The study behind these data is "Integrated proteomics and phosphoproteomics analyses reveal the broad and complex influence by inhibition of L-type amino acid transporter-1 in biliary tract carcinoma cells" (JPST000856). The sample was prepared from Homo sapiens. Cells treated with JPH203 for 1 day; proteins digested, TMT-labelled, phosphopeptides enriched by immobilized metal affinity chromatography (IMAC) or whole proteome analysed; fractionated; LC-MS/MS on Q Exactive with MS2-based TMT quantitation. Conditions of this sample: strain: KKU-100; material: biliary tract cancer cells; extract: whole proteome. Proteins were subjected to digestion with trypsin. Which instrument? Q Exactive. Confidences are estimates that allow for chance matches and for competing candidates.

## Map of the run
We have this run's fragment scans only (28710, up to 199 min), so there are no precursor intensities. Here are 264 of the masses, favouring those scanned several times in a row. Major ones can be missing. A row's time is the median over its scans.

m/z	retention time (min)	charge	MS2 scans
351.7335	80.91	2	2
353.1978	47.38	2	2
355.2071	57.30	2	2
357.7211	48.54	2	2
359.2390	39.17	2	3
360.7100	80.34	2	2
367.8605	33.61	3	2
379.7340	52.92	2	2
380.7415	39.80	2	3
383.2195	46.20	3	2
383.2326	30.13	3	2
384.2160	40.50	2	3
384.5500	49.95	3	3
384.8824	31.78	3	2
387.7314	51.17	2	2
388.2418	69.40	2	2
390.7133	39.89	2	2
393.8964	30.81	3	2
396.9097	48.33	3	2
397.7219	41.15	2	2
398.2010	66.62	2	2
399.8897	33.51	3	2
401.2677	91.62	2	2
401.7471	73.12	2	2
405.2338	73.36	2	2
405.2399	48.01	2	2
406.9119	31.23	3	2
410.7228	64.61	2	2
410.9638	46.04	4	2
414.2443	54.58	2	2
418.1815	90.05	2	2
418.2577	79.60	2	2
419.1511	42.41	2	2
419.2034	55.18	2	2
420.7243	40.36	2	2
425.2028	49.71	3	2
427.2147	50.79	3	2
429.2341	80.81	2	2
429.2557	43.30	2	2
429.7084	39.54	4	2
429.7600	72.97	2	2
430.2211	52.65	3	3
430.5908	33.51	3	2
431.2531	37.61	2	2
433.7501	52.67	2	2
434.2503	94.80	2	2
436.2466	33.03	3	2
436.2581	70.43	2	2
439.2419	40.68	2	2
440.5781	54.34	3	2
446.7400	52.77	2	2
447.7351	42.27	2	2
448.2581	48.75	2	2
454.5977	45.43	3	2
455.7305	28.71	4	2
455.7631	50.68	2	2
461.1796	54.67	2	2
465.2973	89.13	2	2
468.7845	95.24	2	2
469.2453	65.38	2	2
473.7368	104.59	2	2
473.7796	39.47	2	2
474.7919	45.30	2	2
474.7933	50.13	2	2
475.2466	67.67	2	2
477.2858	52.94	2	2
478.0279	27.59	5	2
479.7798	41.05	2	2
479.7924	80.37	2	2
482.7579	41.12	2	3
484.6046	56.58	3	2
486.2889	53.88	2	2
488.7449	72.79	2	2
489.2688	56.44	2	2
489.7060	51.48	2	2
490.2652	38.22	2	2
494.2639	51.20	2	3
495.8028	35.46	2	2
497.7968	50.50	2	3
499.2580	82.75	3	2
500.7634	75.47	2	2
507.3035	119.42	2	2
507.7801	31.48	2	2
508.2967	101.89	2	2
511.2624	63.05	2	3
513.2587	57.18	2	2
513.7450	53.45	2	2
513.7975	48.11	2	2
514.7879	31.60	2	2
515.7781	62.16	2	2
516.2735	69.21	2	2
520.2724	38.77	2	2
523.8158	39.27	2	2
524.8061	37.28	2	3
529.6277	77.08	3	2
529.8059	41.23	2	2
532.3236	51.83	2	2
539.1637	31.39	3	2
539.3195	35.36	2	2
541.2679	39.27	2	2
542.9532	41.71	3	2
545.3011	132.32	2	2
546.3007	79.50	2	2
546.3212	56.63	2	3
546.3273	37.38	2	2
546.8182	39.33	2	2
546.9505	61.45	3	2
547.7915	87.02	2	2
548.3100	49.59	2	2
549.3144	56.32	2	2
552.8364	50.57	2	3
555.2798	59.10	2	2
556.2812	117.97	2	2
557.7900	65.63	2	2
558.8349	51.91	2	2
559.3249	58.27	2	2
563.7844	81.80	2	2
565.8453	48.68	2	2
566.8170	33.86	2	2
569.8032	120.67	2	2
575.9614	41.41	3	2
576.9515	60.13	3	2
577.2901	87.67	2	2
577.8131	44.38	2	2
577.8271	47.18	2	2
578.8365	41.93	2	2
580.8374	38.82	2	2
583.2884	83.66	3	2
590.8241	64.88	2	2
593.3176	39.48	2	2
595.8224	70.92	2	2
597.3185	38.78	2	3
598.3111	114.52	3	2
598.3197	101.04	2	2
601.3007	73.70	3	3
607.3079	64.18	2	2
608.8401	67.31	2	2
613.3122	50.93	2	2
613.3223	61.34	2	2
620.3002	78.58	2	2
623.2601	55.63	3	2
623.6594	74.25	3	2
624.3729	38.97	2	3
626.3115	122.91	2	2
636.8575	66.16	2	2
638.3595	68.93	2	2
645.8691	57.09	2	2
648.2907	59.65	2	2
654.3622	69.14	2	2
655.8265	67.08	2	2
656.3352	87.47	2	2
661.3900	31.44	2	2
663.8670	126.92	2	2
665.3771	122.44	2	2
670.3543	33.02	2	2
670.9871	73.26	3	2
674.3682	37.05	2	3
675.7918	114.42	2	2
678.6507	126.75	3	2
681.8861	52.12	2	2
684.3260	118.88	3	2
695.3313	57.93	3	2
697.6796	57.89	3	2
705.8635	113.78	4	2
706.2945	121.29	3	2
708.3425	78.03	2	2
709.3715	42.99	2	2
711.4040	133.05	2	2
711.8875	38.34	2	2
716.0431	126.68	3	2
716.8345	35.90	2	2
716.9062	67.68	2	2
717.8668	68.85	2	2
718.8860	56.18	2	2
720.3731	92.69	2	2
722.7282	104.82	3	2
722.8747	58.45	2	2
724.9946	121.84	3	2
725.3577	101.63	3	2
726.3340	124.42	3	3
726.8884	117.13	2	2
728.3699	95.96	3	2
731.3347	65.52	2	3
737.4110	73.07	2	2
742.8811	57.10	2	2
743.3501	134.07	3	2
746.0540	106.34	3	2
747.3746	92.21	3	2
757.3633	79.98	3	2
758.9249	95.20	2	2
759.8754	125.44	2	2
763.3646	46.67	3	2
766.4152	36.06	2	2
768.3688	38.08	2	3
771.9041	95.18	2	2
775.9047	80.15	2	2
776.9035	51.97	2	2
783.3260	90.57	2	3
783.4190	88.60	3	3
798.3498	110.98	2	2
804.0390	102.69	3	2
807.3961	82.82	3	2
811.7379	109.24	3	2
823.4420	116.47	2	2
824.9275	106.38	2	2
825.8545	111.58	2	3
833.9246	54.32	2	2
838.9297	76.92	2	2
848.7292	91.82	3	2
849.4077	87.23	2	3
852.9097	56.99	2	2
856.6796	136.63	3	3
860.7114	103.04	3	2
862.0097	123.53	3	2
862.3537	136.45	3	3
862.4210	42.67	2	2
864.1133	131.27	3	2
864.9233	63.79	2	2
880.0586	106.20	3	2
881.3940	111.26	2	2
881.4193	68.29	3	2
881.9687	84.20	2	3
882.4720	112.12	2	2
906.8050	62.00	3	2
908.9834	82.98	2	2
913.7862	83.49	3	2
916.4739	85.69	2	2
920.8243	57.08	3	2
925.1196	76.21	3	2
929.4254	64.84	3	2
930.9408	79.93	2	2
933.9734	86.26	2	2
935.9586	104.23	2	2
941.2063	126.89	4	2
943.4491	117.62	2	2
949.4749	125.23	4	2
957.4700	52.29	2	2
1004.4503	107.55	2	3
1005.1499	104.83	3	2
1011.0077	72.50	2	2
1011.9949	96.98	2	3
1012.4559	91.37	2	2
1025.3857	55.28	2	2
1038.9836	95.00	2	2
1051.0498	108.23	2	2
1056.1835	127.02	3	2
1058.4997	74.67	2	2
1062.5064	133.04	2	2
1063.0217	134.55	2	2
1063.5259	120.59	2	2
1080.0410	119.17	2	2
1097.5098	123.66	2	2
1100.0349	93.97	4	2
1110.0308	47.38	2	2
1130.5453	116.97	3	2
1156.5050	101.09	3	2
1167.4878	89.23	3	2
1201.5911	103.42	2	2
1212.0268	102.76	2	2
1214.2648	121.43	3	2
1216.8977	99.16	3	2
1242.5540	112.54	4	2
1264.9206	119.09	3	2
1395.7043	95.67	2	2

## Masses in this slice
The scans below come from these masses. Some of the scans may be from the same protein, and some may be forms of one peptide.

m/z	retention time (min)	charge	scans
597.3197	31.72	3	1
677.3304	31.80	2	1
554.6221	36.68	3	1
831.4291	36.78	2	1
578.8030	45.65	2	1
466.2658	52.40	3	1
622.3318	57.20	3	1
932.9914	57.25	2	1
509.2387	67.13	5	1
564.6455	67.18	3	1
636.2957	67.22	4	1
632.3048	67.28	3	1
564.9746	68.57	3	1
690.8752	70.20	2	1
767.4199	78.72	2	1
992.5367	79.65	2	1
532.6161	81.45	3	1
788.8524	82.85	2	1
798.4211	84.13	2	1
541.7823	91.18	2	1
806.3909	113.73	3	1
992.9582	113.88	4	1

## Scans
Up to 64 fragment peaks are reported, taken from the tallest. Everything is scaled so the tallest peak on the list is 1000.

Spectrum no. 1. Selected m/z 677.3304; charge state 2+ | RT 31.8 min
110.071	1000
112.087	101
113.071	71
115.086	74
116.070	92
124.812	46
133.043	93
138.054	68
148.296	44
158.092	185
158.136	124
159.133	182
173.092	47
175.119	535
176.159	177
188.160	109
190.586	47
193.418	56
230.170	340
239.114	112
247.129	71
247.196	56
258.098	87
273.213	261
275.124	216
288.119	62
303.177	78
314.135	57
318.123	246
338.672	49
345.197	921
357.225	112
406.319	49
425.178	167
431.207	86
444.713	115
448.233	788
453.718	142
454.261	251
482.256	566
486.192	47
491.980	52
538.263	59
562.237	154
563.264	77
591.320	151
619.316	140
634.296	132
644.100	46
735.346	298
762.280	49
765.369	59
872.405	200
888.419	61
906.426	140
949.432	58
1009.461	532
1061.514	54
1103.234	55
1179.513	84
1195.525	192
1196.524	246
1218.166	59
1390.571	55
Identified fragments: imm. H (110.071), imm. R-NH3 (112.087), imm. C(cam) (133.043), y1-NH3 (158.092), int. TA (173.092), y1 (175.119), whole tag (230.170), int. HT (239.114), int. HH-CO (247.129), int. HH (275.124), int. TAD (288.119), y2-NH3 (318.123), b1 (345.197), int. HTAD (425.178), y3-NH3 (431.207), b6-H2O++ (444.713), y3 (448.233), b6++ (453.718), a2 (454.261), b2 (482.256), y4 (563.264), a3 (591.320), b3 (619.316), y5 (634.296), y6 (735.346), y7 (872.405), b6-H2O (888.419), b6 (906.426), y8 (1009.461)
Call: [+229.1629]-DHHTADLC[+57.0215]R
Match probability: 0.99

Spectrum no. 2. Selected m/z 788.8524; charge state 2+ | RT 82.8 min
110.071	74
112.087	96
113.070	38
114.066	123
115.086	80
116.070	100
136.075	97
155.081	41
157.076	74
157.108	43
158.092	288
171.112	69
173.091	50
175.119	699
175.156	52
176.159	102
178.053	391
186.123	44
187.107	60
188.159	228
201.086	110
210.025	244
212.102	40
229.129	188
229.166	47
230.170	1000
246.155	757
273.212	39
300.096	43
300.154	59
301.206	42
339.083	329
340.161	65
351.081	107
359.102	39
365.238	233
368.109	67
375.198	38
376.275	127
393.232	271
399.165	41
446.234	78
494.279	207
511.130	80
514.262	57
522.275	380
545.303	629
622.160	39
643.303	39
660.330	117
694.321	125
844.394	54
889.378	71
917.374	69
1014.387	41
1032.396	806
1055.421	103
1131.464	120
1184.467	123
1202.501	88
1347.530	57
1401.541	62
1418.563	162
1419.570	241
Identified fragments: no ion series assigned
Call: no confident match

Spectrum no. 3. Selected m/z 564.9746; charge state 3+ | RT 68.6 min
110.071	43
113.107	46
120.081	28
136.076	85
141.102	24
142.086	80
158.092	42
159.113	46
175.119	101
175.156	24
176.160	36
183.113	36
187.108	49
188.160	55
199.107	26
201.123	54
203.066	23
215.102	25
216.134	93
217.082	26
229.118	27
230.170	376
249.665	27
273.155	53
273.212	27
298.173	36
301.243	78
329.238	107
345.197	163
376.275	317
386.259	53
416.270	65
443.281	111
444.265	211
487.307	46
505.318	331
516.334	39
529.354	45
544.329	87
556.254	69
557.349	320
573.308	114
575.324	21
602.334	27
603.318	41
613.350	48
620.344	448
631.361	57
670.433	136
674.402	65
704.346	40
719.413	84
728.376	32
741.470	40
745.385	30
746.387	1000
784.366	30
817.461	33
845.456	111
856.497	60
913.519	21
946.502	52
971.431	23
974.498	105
Identified fragments: int. DV-CO (187.108), int. VE-CO (201.123), int. SD (203.066), int. DV (215.102), int. VE (229.118), whole tag (230.170), a1 (301.243), b1 (329.238), y1 (376.275), b2 (386.259), b3 (443.281), y2-H2O (487.307), y2 (505.318), a4 (516.334), b4 (544.329), y3-H2O (602.334), y3-NH3 (603.318), b5-H2O (613.350), y3 (620.344), b5 (631.361), y4 (719.413), b6-H2O (728.376), b6 (746.387), a7 (817.461), b7 (845.456), a8 (946.502), b8 (974.498)
Call: [+229.1629]-VGGTSDVEVN[+0.9840]EK[+229.1629]
Match probability: 0.99

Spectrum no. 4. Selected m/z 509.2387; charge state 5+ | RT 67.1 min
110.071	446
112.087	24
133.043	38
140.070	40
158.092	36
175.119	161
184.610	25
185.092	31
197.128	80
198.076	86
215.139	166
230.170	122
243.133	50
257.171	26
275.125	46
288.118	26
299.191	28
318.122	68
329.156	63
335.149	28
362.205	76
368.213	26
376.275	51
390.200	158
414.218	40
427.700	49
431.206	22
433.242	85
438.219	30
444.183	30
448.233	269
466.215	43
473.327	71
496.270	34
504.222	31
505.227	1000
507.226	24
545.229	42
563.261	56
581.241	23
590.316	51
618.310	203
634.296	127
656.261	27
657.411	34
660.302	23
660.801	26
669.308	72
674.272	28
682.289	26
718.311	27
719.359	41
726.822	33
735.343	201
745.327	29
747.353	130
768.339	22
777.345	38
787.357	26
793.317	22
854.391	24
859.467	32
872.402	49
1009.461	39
Against scan 1, the neutral mass is about 1188.51 Da heavier. Recurring here: that scan's y1, y3, y4, y5, y6, y7 and y8.
Identified fragments: imm. H (110.071), imm. R-NH3 (112.087), imm. C(cam) (133.043), y1-NH3 (158.092), y1 (175.119), int. LE-CO (215.139), whole tag (230.170), int. LE (243.133), int. HH (275.125), int. TAD (288.118), y2-NH3 (318.122), int. N[+0.9840]GR (329.156), y2 (335.149), a1 (362.205), b1 (390.200), y7-H2O++ (427.700), y3-NH3 (431.206), int. N[+0.9840]GRD (444.183), y3 (448.233), int. GRDH (466.215), b2 (505.227), y4 (563.261), a3 (590.316), b3 (618.310), y5 (634.296), y11-H2O++ (660.302), y11-NH3++ (660.801), y11++ (669.308), y6-NH3 (718.311), a4 (719.359), y12++ (726.822), y6 (735.343), b4 (747.353), y13-H2O++ (768.339), y13++ (777.345), y7-H2O (854.391), y7 (872.402), y8 (1009.461)
Call: [+229.1629]-C[+57.0215]DLELETN[+0.9840]GRDHHTADLC[+57.0215]R
Match probability: 0.98

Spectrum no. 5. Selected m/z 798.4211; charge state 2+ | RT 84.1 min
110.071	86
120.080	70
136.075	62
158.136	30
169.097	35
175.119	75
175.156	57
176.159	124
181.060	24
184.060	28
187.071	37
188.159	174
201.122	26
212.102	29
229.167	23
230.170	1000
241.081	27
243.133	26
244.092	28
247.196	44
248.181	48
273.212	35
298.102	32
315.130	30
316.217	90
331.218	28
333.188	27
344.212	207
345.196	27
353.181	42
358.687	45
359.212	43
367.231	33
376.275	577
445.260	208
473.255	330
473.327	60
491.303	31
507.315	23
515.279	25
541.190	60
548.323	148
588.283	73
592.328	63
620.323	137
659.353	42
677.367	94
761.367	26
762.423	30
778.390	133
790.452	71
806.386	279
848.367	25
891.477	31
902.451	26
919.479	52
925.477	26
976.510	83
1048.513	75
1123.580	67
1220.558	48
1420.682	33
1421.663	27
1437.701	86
Identified fragments: imm. F (120.080), int. GE (187.071), whole tag (230.170), int. EI (243.133), a1 (316.217), b1 (344.212), y1 (376.275), a2 (445.260), b2 (473.255), y2 (491.303), y3 (548.323), a3 (592.328), b3 (620.323), y4-H2O (659.353), y4 (677.367), a5 (778.390), y5 (790.452), b5 (806.386), a6 (891.477), b6-NH3 (902.451), b6 (919.479), y7 (976.510), b7 (1048.513), y8 (1123.580), b9 (1220.558)
Call: [+229.1629]-NEFGEIQ[+0.9840]GDK[+229.1629]
Match probability: 0.99

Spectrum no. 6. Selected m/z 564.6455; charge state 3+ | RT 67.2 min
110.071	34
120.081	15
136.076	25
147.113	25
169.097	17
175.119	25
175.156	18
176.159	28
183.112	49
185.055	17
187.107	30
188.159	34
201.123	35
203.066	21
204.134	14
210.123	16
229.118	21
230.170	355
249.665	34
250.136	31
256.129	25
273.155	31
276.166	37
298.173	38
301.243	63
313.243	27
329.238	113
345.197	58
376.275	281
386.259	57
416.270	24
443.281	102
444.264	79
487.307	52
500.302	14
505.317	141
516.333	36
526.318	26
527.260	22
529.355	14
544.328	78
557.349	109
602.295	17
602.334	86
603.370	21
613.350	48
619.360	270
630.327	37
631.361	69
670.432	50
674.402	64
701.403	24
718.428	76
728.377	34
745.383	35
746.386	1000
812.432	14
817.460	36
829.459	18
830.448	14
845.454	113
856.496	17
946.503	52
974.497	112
Compared with scan 3, this peptide measures about 0.99 Da lighter. Recurring here: scan 3's b3, b4, b5, b6, b7, b8, y1 and y2. Moved by the same mass: scan 3's y3 to 619.360, y4 to 718.428.
Identified fragments: int. SD-H2O (185.055), int. VE-CO (201.123), int. SD (203.066), int. VE (229.118), whole tag (230.170), a1 (301.243), b1 (329.238), y1 (376.275), b2 (386.259), b3 (443.281), y2-H2O (487.307), y2 (505.317), a4 (516.333), b4-H2O (526.318), b4 (544.328), y3-NH3 (602.334), b5-H2O (613.350), y3 (619.360), b5 (631.361), y4-NH3 (701.403), y4 (718.428), b6-H2O (728.377), b6 (746.386), a7 (817.460), y5-H2O (829.459), y5-NH3 (830.448), b7 (845.454), a8 (946.503), b8 (974.497)
Call: [+229.1629]-VGGTSDVEVNEK[+229.1629]
Match probability: 0.99

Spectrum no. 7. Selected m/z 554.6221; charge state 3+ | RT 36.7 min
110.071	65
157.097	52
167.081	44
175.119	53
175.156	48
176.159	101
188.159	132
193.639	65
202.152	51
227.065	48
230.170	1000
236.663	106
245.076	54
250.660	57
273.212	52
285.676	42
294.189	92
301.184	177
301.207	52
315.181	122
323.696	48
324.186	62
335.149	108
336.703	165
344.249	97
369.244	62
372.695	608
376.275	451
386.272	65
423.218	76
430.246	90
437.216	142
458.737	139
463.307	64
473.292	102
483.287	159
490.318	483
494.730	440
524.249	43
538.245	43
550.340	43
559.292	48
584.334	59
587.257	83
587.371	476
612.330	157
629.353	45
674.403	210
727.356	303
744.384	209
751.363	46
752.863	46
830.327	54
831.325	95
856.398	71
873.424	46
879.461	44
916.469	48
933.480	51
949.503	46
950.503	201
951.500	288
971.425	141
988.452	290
Identified fragments: b1++ (193.639), int. ED-H2O (227.065), whole tag (230.170), int. ED (245.076), b2++ (250.660), y3-NH3++ (285.676), y3++ (294.189), b3++ (315.181), b4++ (372.695), y1 (376.275), b1 (386.272), b5++ (437.216), y2-NH3 (473.292), b2-NH3 (483.287), y2 (490.318), b6++ (494.730), b7++ (538.245), y3 (587.371), b3-NH3 (612.330), b3 (629.353), y4 (674.403), b4-NH3 (727.356), b4 (744.384), b5-NH3 (856.398), b5 (873.424), b6-NH3 (971.425), b6 (988.452)
Call: [+229.1629]-RNEDEDSPNK[+229.1629]
Match probability: 0.99

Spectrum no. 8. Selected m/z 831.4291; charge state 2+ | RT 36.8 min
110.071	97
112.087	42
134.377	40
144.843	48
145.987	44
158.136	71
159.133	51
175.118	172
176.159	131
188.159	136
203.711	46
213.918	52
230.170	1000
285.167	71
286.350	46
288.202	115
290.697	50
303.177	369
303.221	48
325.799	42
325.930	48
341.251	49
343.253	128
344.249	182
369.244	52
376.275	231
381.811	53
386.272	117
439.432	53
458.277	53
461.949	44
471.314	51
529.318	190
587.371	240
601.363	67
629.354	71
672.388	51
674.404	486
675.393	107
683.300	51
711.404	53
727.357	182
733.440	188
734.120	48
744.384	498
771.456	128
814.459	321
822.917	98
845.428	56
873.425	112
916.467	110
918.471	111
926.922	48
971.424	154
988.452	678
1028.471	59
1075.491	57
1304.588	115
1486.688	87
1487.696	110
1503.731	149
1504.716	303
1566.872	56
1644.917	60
Same neutral mass as scan 7, at another charge and at about the same time. The peaks in common include that scan's b1, b3, b4, b5, b6, y1, y3 and y4.
Identified fragments: imm. R-NH3 (112.087), whole tag (230.170), y1 (376.275), b1 (386.272), y3 (587.371), a3 (601.363), b3 (629.354), y4 (674.404), b4-NH3 (727.357), b4 (744.384), precursor-NH3++ (822.917), a5 (845.428), b5 (873.425), y6 (918.471), b6-NH3 (971.424), b6 (988.452), b7 (1075.491)
Call: [+229.1629]-RNEDEDSPNK[+229.1629]
Match probability: 0.99

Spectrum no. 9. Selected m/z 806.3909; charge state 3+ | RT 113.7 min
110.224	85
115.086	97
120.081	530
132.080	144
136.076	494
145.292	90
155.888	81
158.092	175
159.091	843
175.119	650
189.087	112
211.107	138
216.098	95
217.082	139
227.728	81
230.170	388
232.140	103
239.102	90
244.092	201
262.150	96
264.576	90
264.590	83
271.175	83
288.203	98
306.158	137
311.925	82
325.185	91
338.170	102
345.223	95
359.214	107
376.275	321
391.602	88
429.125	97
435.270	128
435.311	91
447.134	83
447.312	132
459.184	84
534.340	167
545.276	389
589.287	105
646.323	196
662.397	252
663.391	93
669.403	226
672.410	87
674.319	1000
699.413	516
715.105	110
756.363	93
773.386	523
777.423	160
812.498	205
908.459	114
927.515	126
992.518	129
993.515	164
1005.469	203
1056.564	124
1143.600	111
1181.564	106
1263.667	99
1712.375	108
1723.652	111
Identified fragments: imm. F (120.081), imm. Y (136.076), y1-NH3 (158.092), imm. W (159.091), y1 (175.119), int. SE-CO (189.087), int. SQ (216.098), int. SE (217.082), whole tag (230.170), int. QD (244.092), y2-NH3 (271.175), y2 (288.203), b1 (359.214), y3 (435.270), int. SQDQ (459.184), y4 (534.340), b3 (545.276), a4 (646.323), y5 (662.397), b4 (674.319), b5 (773.386), y6 (777.423), y8 (992.518), b7-H2O (1005.469)
Call: [+229.1629]-EGEEVYSWSESQDQVFLR
Match probability: 0.99

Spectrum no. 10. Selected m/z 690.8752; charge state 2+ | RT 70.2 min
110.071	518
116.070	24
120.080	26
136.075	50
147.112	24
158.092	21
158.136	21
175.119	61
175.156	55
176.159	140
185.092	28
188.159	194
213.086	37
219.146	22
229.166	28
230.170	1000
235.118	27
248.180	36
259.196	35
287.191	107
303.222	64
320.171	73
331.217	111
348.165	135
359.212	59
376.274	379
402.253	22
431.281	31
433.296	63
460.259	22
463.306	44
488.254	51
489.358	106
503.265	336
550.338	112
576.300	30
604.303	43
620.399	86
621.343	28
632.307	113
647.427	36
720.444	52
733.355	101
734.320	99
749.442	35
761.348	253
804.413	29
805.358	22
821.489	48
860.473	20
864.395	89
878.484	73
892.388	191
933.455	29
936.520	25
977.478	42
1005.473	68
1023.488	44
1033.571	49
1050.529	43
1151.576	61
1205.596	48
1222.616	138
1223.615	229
Identified fragments: whole tag (230.170), a1 (303.222), b1 (331.217), y1 (376.274), y6-H2O++ (488.254), y2 (489.358), b3 (503.265), y3 (620.399), b4 (632.307), a5 (733.355), y4 (749.442), b5 (761.348), y5-H2O (860.473), a6 (864.395), y5 (878.484), b6 (892.388), a7 (977.478), b7 (1005.473), y7 (1050.529)
Call: [+229.1629]-TGDEEMLK[+229.1629]
Match probability: 0.99

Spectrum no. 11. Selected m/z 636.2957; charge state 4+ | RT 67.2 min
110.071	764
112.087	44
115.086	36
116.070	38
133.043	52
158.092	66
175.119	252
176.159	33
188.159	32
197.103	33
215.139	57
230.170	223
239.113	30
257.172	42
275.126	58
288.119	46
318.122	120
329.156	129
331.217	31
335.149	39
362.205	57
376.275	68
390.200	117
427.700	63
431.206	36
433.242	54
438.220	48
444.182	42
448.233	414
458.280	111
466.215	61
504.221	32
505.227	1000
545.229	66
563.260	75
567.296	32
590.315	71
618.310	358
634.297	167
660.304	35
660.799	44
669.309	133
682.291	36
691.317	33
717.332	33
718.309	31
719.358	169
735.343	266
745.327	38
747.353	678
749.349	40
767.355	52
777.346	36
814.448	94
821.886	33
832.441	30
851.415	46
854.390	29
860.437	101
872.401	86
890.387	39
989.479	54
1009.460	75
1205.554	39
Same neutral mass as scan 4, in a different charge state and at about the same time. The peaks in common include that scan's y3, y4, y5, y6, y7, y8, y11++ and y13++.
Identified fragments: imm. H (110.071), imm. R-NH3 (112.087), imm. C(cam) (133.043), y1-NH3 (158.092), y1 (175.119), whole tag (230.170), int. HT (239.113), int. HH (275.126), int. TAD (288.119), y2-NH3 (318.122), int. N[+0.9840]GR (329.156), y2 (335.149), a1 (362.205), b1 (390.200), y7-H2O++ (427.700), y3-NH3 (431.206), int. N[+0.9840]GRD (444.182), y3 (448.233), int. GRDH (466.215), b2 (505.227), y4 (563.260), a3 (590.315), b3 (618.310), y5 (634.297), y11-H2O++ (660.304), y11-NH3++ (660.799), y11++ (669.309), y6-H2O (717.332), a4 (719.358), y6 (735.343), b4 (747.353), b11++ (767.355), y13++ (777.346), a5 (832.441), y7-H2O (854.390), b5 (860.437), y7 (872.401), b6 (989.479), y8 (1009.460), b8 (1205.554)
Call: [+229.1629]-C[+57.0215]DLELETN[+0.9840]GRDHHTADLC[+57.0215]R
Match probability: 0.95

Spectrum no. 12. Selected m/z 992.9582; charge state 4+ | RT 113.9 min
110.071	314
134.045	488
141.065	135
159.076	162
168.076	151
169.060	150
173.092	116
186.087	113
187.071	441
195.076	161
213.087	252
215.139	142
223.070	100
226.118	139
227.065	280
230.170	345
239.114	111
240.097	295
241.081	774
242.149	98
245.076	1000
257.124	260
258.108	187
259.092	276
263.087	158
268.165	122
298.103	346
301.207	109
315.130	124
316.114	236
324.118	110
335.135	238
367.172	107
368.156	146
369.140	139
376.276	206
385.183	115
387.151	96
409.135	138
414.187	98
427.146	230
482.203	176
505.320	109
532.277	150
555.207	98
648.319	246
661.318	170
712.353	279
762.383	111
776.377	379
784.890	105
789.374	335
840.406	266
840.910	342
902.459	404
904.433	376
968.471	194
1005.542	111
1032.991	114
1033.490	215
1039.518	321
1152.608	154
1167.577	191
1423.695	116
Identified fragments: imm. H (110.071), y1 (134.045), whole tag (230.170), y2-H2O (245.076), y2 (263.087), int. GEE-H2O (298.103), b1 (301.207), int. QGE (315.130), int. GEE (316.114), int. QEE-H2O (369.140), int. QQQ (385.183), int. QEE (387.151), b3 (532.277), b9++ (648.319), b4 (661.318), b10++ (712.353), b11++ (776.377), b5 (789.374), b12++ (840.406), b12++ M+1 (840.910), b6 (902.459), b13++ (904.433), b14++ (968.471), b15++ (1032.991), b15++ M+1 (1033.490), b7 (1039.518), b8 (1167.577), b10 (1423.695)
Call: [+229.1629]-AAC[+57.0215]EQLHQQQQQQQEETAAATLLLQGEEEGEED
Match probability: 0.99

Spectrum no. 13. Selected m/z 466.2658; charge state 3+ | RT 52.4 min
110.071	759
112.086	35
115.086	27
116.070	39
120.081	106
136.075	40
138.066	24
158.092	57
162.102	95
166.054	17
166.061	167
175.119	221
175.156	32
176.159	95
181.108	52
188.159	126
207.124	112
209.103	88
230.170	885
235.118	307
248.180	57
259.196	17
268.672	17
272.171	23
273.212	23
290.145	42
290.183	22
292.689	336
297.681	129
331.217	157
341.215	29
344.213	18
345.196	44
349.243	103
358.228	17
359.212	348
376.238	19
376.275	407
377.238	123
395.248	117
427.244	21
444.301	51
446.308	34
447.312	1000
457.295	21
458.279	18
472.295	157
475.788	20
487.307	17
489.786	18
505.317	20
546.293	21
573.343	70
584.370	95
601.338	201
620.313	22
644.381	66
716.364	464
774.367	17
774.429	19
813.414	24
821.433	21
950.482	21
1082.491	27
Identified fragments: imm. H (110.071), int. HA-CO (181.108), int. PH-CO (207.124), int. HA (209.103), whole tag (230.170), int. PH (235.118), y3++ (292.689), a1 (331.217), y4++ (341.215), b1 (359.212), y1 (376.275), a2 (444.301), y2 (447.312), b2 (472.295), a3 (573.343), y3 (584.370), b3 (601.338), b4 (716.364), b5 (813.414), b6 (950.482)
Call: [+229.1629]-ELEDPHAK[+229.1629]
Match probability: 0.99

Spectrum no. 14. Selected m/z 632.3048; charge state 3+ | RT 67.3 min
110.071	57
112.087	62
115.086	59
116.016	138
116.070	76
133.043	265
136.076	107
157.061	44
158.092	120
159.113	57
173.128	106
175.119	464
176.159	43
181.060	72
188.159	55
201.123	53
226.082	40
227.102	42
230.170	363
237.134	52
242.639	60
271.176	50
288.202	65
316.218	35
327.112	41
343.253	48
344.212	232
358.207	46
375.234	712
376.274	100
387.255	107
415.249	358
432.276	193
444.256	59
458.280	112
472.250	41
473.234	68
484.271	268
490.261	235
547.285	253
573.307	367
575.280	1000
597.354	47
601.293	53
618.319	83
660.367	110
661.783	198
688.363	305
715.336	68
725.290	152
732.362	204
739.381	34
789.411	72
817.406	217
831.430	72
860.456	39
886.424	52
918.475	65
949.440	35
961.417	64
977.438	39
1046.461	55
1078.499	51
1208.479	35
Identified fragments: imm. R-NH3 (112.087), imm. C(cam) (133.043), y1-NH3 (158.092), int. SI-CO (173.128), y1 (175.119), int. SI (201.123), whole tag (230.170), y2-NH3 (271.176), y2 (288.202), a1 (316.218), b1 (344.212), y3-NH3 (358.207), y3 (375.234), a2 (387.255), b2 (415.249), y4-H2O (472.250), y4-NH3 (473.234), y4 (490.261), a3 (547.285), b3 (575.280), y5-NH3 (601.293), y5 (618.319), a4 (660.367), b4 (688.363), y6-NH3 (715.336), y6 (732.362), a5 (789.411), b5 (817.406), y7 (831.430), a6 (949.440), b6 (977.438), b7-H2O (1046.461), y9 (1078.499)
Call: [+229.1629]-NAC[+57.0215]IEC[+57.0215]SVNQN[+0.9840]SIR
Match probability: 0.99

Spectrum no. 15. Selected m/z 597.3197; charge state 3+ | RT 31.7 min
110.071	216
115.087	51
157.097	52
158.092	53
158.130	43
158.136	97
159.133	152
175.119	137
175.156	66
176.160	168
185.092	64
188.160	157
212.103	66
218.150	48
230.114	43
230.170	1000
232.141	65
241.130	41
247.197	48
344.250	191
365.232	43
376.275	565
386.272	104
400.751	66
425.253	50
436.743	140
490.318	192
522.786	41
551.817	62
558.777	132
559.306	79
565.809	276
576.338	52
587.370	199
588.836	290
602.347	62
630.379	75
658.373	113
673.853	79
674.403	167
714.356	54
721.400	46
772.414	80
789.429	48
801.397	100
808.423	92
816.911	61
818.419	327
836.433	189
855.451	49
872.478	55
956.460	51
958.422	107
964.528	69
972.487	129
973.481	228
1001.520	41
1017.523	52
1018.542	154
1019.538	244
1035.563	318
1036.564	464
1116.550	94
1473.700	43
Relative to scan 7, the neutral mass is about 128.09 Da heavier. Recurring here: that scan's y1, y2, y3 and y4. Shifted by that mass, divided by the ion's charge: scan 7's b4 to 872.478 (b5 here), b4++ to 436.743 (b5++ here), b5 to 1001.520 (b6 here), b6 to 1116.550 (b7 here), b6++ to 558.777 (b7++ here).
Identified fragments: whole tag (230.170), y1 (376.275), b5++ (436.743), y2 (490.318), b7++ (558.777), y3 (587.370), y4 (674.403), y5 (789.429), b5-NH3 (855.451), b5 (872.478), b6 (1001.520), b7 (1116.550)
Call: [+229.1629]-KRNEDEDSPNK[+229.1629]
Match probability: 0.65
Alternatives: K[+229.1629]RNEDEDSPNK[+229.1629] (confidence 0.25)
Same sequence; the site is what is uncertain.

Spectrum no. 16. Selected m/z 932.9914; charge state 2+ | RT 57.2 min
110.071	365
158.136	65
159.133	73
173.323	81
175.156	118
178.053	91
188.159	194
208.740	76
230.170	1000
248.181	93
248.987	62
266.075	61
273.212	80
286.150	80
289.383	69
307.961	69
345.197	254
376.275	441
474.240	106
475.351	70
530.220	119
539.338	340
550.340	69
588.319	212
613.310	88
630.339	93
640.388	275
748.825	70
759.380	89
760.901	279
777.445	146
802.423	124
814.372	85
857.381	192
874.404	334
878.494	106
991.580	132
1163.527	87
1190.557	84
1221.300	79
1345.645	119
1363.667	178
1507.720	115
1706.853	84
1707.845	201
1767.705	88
Identified fragments: imm. H (110.071), whole tag (230.170), int. ER (286.150), b1 (345.197), y1 (376.275), b2 (474.240), int. ERED (530.220), y2 (539.338), b8++ (613.310), b3 (630.339), y3 (640.388), b4 (759.380), y10++ (760.901), y4 (777.445), b5-NH3 (857.381), b5 (874.404), y5 (878.494), y6 (991.580)
Call: [+229.1629]-DEREDITHTYK[+229.1629]
Match probability: 0.99

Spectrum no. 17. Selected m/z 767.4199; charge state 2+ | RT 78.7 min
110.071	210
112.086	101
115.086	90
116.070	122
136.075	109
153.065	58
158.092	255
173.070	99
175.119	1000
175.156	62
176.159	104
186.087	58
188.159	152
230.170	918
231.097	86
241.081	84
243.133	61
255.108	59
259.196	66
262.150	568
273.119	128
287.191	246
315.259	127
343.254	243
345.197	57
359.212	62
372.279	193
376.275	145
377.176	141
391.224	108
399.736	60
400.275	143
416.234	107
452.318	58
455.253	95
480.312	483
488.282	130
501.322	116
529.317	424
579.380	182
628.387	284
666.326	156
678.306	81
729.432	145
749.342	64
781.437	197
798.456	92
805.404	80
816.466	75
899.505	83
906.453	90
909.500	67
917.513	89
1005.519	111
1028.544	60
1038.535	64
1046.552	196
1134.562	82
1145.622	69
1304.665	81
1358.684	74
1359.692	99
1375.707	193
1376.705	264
Identified fragments: imm. R-NH3 (112.086), y1-NH3 (158.092), y1 (175.119), whole tag (230.170), int. TE (231.097), int. LE (243.133), a1 (259.196), y2-NH3 (273.119), b1 (287.191), a2 (372.279), b2 (400.275), y4 (488.282), a3 (501.322), b3 (529.317), b4 (628.387), b5 (729.432), b6-H2O (798.456), y7 (805.404), b6 (816.466), b7-H2O (899.505), y8 (906.453), b7 (917.513), y9 (1005.519), b8-H2O (1028.544), b8 (1046.552), y10 (1134.562), b9 (1145.622)
Call: [+229.1629]-GLEVTSTEVVDR
Match probability: 0.99

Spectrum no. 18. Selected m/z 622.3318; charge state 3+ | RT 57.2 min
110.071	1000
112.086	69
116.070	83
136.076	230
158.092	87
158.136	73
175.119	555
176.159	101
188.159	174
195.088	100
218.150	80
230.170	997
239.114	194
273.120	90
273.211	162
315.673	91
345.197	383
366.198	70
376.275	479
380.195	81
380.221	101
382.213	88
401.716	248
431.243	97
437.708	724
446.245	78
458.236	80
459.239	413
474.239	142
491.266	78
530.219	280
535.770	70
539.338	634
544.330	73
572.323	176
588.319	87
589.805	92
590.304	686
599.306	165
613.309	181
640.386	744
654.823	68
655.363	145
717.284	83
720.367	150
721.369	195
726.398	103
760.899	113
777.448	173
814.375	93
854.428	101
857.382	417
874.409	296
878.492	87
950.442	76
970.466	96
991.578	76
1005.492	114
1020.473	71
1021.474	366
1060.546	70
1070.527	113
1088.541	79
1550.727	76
Same neutral mass as scan 16, at another charge and at about the same time. Recurring here: scan 16's b8++, y1, y2, y3, y4, y5, y6 and y10++.
Identified fragments: imm. H (110.071), imm. R-NH3 (112.086), imm. Y (136.076), whole tag (230.170), int. TH (239.114), b3++ (315.673), b1 (345.197), y1 (376.275), b4++ (380.195), y4-H2O++ (380.221), b5++ (437.708), a2 (446.245), b2 (474.239), int. ERED (530.219), b7-H2O++ (535.770), y2 (539.338), b8++ (613.309), y3 (640.386), b9-H2O++ (654.823), y10++ (760.899), y4 (777.448), b5-NH3 (857.382), b5 (874.409), y5 (878.492), b6-NH3 (970.466), y6 (991.578), a7 (1060.546), b7-H2O (1070.527), b7 (1088.541)
Call: [+229.1629]-DEREDITHTYK[+229.1629]
Match probability: 0.99

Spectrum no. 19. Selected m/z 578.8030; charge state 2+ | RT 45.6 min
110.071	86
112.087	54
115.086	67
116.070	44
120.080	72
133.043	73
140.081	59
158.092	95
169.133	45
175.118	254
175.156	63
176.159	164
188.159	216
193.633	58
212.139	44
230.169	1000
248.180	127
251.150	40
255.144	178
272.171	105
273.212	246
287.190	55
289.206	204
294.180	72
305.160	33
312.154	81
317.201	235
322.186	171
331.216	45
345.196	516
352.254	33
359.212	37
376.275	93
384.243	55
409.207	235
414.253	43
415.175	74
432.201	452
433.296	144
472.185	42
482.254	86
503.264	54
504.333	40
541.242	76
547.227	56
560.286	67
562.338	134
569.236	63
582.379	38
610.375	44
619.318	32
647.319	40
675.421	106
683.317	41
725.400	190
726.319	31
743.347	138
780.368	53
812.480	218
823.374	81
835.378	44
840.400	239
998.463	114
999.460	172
Identified fragments: imm. R-NH3 (112.087), imm. C(cam) (133.043), y1-NH3 (158.092), y1 (175.118), whole tag (230.169), y2-NH3 (255.144), y2 (272.171), a1 (289.206), int. PPV (294.180), int. PVD (312.154), b1 (317.201), int. PPVD (409.207), b2 (414.253), y3-NH3 (415.175), y3 (432.201), int. PVDC[+57.0215] (472.185), y4 (547.227), int. PPVDC[+57.0215] (569.236), a4 (582.379), b4 (610.375), b5 (725.400), y6-NH3 (726.319), y6 (743.347), y7-NH3 (823.374), y7 (840.400)
Call: [+229.1629]-SPPVDC[+57.0215]PR
Match probability: 0.99

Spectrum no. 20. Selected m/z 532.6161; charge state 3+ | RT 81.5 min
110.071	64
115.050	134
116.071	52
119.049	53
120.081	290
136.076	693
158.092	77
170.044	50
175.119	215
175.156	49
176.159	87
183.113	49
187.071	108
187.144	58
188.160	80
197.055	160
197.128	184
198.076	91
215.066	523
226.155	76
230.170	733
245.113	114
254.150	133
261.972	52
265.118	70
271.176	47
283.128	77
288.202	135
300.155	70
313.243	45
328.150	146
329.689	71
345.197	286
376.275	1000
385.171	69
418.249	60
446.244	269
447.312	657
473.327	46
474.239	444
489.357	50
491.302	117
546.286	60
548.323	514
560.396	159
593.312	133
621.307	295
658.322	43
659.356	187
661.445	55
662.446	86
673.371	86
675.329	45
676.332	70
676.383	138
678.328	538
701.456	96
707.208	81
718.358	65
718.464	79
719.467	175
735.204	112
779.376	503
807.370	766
The same neutral mass as scan 5, in a different charge state, but 3 min earlier. A modification may sit on another residue here, which would move the fragments between the two sites. Recurring here: scan 5's y1, y2 and y3.
Identified fragments: imm. F (120.081), int. GE (187.071), whole tag (230.170), int. GEI (300.155), y4-H2O++ (329.689), b1 (345.197), y1 (376.275), a2 (446.244), b2 (474.239), y2 (491.302), y3 (548.323), a3 (593.312), b3 (621.307), y4-NH3 (659.356), y4 (676.383), b4 (678.328), a5 (779.376), b5 (807.370)
Call: [+229.1629]-N[+0.9840]EFGEIQGDK[+229.1629]
Match probability: 0.99

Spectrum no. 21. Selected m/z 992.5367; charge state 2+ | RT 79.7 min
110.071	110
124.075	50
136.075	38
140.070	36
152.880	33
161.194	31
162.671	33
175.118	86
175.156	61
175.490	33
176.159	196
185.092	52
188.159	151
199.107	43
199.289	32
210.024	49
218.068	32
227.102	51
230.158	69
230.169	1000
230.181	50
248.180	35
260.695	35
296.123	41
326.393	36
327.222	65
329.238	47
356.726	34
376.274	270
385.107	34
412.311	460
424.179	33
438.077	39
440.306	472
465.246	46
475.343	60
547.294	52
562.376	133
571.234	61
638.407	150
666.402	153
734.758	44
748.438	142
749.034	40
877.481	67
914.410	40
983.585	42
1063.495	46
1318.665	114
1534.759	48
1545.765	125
Identified fragments: whole tag (230.169), b1 (327.222), y1 (376.274), a2 (412.311), b2 (440.306), y2 (475.343), y3 (562.376), int. PSEQE (571.234), a4 (638.407), b4 (666.402), y5 (748.438), y6 (877.481), y10 (1318.665)
Call: [+229.1629]-PLPEPSEQEGESVK[+229.1629]
Match probability: 0.99

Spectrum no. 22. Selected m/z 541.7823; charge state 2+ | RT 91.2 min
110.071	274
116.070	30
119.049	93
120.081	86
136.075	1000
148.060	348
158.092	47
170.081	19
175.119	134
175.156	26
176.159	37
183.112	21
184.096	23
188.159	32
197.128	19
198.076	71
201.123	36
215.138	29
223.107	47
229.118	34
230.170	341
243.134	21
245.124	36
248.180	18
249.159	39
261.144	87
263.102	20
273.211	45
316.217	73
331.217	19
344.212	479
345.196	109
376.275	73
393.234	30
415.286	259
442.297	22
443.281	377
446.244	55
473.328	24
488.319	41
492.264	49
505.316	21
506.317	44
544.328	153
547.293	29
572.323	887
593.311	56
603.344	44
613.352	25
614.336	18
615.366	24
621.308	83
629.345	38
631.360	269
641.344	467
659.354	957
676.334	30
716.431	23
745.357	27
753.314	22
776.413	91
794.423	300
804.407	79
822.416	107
Identified fragments: imm. Y (136.075), y1 (148.060), int. VE-CO (201.123), int. VE (229.118), whole tag (230.170), y2-H2O (243.134), y2 (261.144), a1 (316.217), b1 (344.212), a2 (415.286), b2 (443.281), a3 (544.328), b3 (572.323), a4 (631.360), b4-H2O (641.344), b4 (659.354), a5 (794.423), b5-H2O (804.407), b5 (822.416)
Call: [+229.1629]-NVESYLE
Match probability: 0.98

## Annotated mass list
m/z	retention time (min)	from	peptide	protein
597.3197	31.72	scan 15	[+229.1629]-KRNEDEDSPNK[+229.1629] (site uncertain)	RPL31
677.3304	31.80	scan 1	[+229.1629]-DHHTADLC[+57.0215]R	TGM2
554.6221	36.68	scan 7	[+229.1629]-RNEDEDSPNK[+229.1629]	RPL31
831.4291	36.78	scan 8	[+229.1629]-RNEDEDSPNK[+229.1629]	RPL31
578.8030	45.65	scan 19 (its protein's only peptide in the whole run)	[+229.1629]-SPPVDC[+57.0215]PR	CARMIL1 (rests on one peptide)
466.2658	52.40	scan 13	[+229.1629]-ELEDPHAK[+229.1629]	DHX16
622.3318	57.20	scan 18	[+229.1629]-DEREDITHTYK[+229.1629]	TGM2
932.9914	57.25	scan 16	[+229.1629]-DEREDITHTYK[+229.1629]	TGM2
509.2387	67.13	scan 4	[+229.1629]-C[+57.0215]DLELETN[+0.9840]GRDHHTADLC[+57.0215]R	TGM2
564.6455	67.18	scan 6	[+229.1629]-VGGTSDVEVNEK[+229.1629]	HSPD1
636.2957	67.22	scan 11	[+229.1629]-C[+57.0215]DLELETN[+0.9840]GRDHHTADLC[+57.0215]R	TGM2
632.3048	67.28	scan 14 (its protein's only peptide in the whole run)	[+229.1629]-NAC[+57.0215]IEC[+57.0215]SVNQN[+0.9840]SIR	ATXN10 (rests on one peptide)
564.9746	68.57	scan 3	[+229.1629]-VGGTSDVEVN[+0.9840]EK[+229.1629]	HSPD1
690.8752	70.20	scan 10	[+229.1629]-TGDEEMLK[+229.1629]	TCEAL4
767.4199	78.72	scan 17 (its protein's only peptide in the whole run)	[+229.1629]-GLEVTSTEVVDR	ARHGEF40 (rests on one peptide)
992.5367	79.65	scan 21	[+229.1629]-PLPEPSEQEGESVK[+229.1629]	FLYWCH1 (or a close relative)
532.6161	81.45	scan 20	[+229.1629]-N[+0.9840]EFGEIQGDK[+229.1629]	TGM2
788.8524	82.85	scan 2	unknown	-
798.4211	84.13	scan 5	[+229.1629]-NEFGEIQ[+0.9840]GDK[+229.1629]	TGM2
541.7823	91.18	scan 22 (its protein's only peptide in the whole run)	[+229.1629]-NVESYLE	EPG5 (or a close relative) (rests on one peptide)
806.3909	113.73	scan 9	[+229.1629]-EGEEVYSWSESQDQVFLR	INTS1
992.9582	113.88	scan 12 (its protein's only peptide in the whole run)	[+229.1629]-AAC[+57.0215]EQLHQQQQQQQEETAAATLLLQGEEEGEED	PURA (rests on one peptide)

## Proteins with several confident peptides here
- Scans 1, 4, 5, 11, 16, 18 and 20: 4 peptides of Protein-glutamine gamma-glutamyltransferase 2 (TGM2, P21980). These scans cover residues 10-28, 318-327 and 434-444 of its 687 residues.
- Scans 7, 8 and 15: 2 peptides of Large ribosomal subunit protein eL31 (RPL31, P62899). These scans cover residues 91-101 of its 125 residues.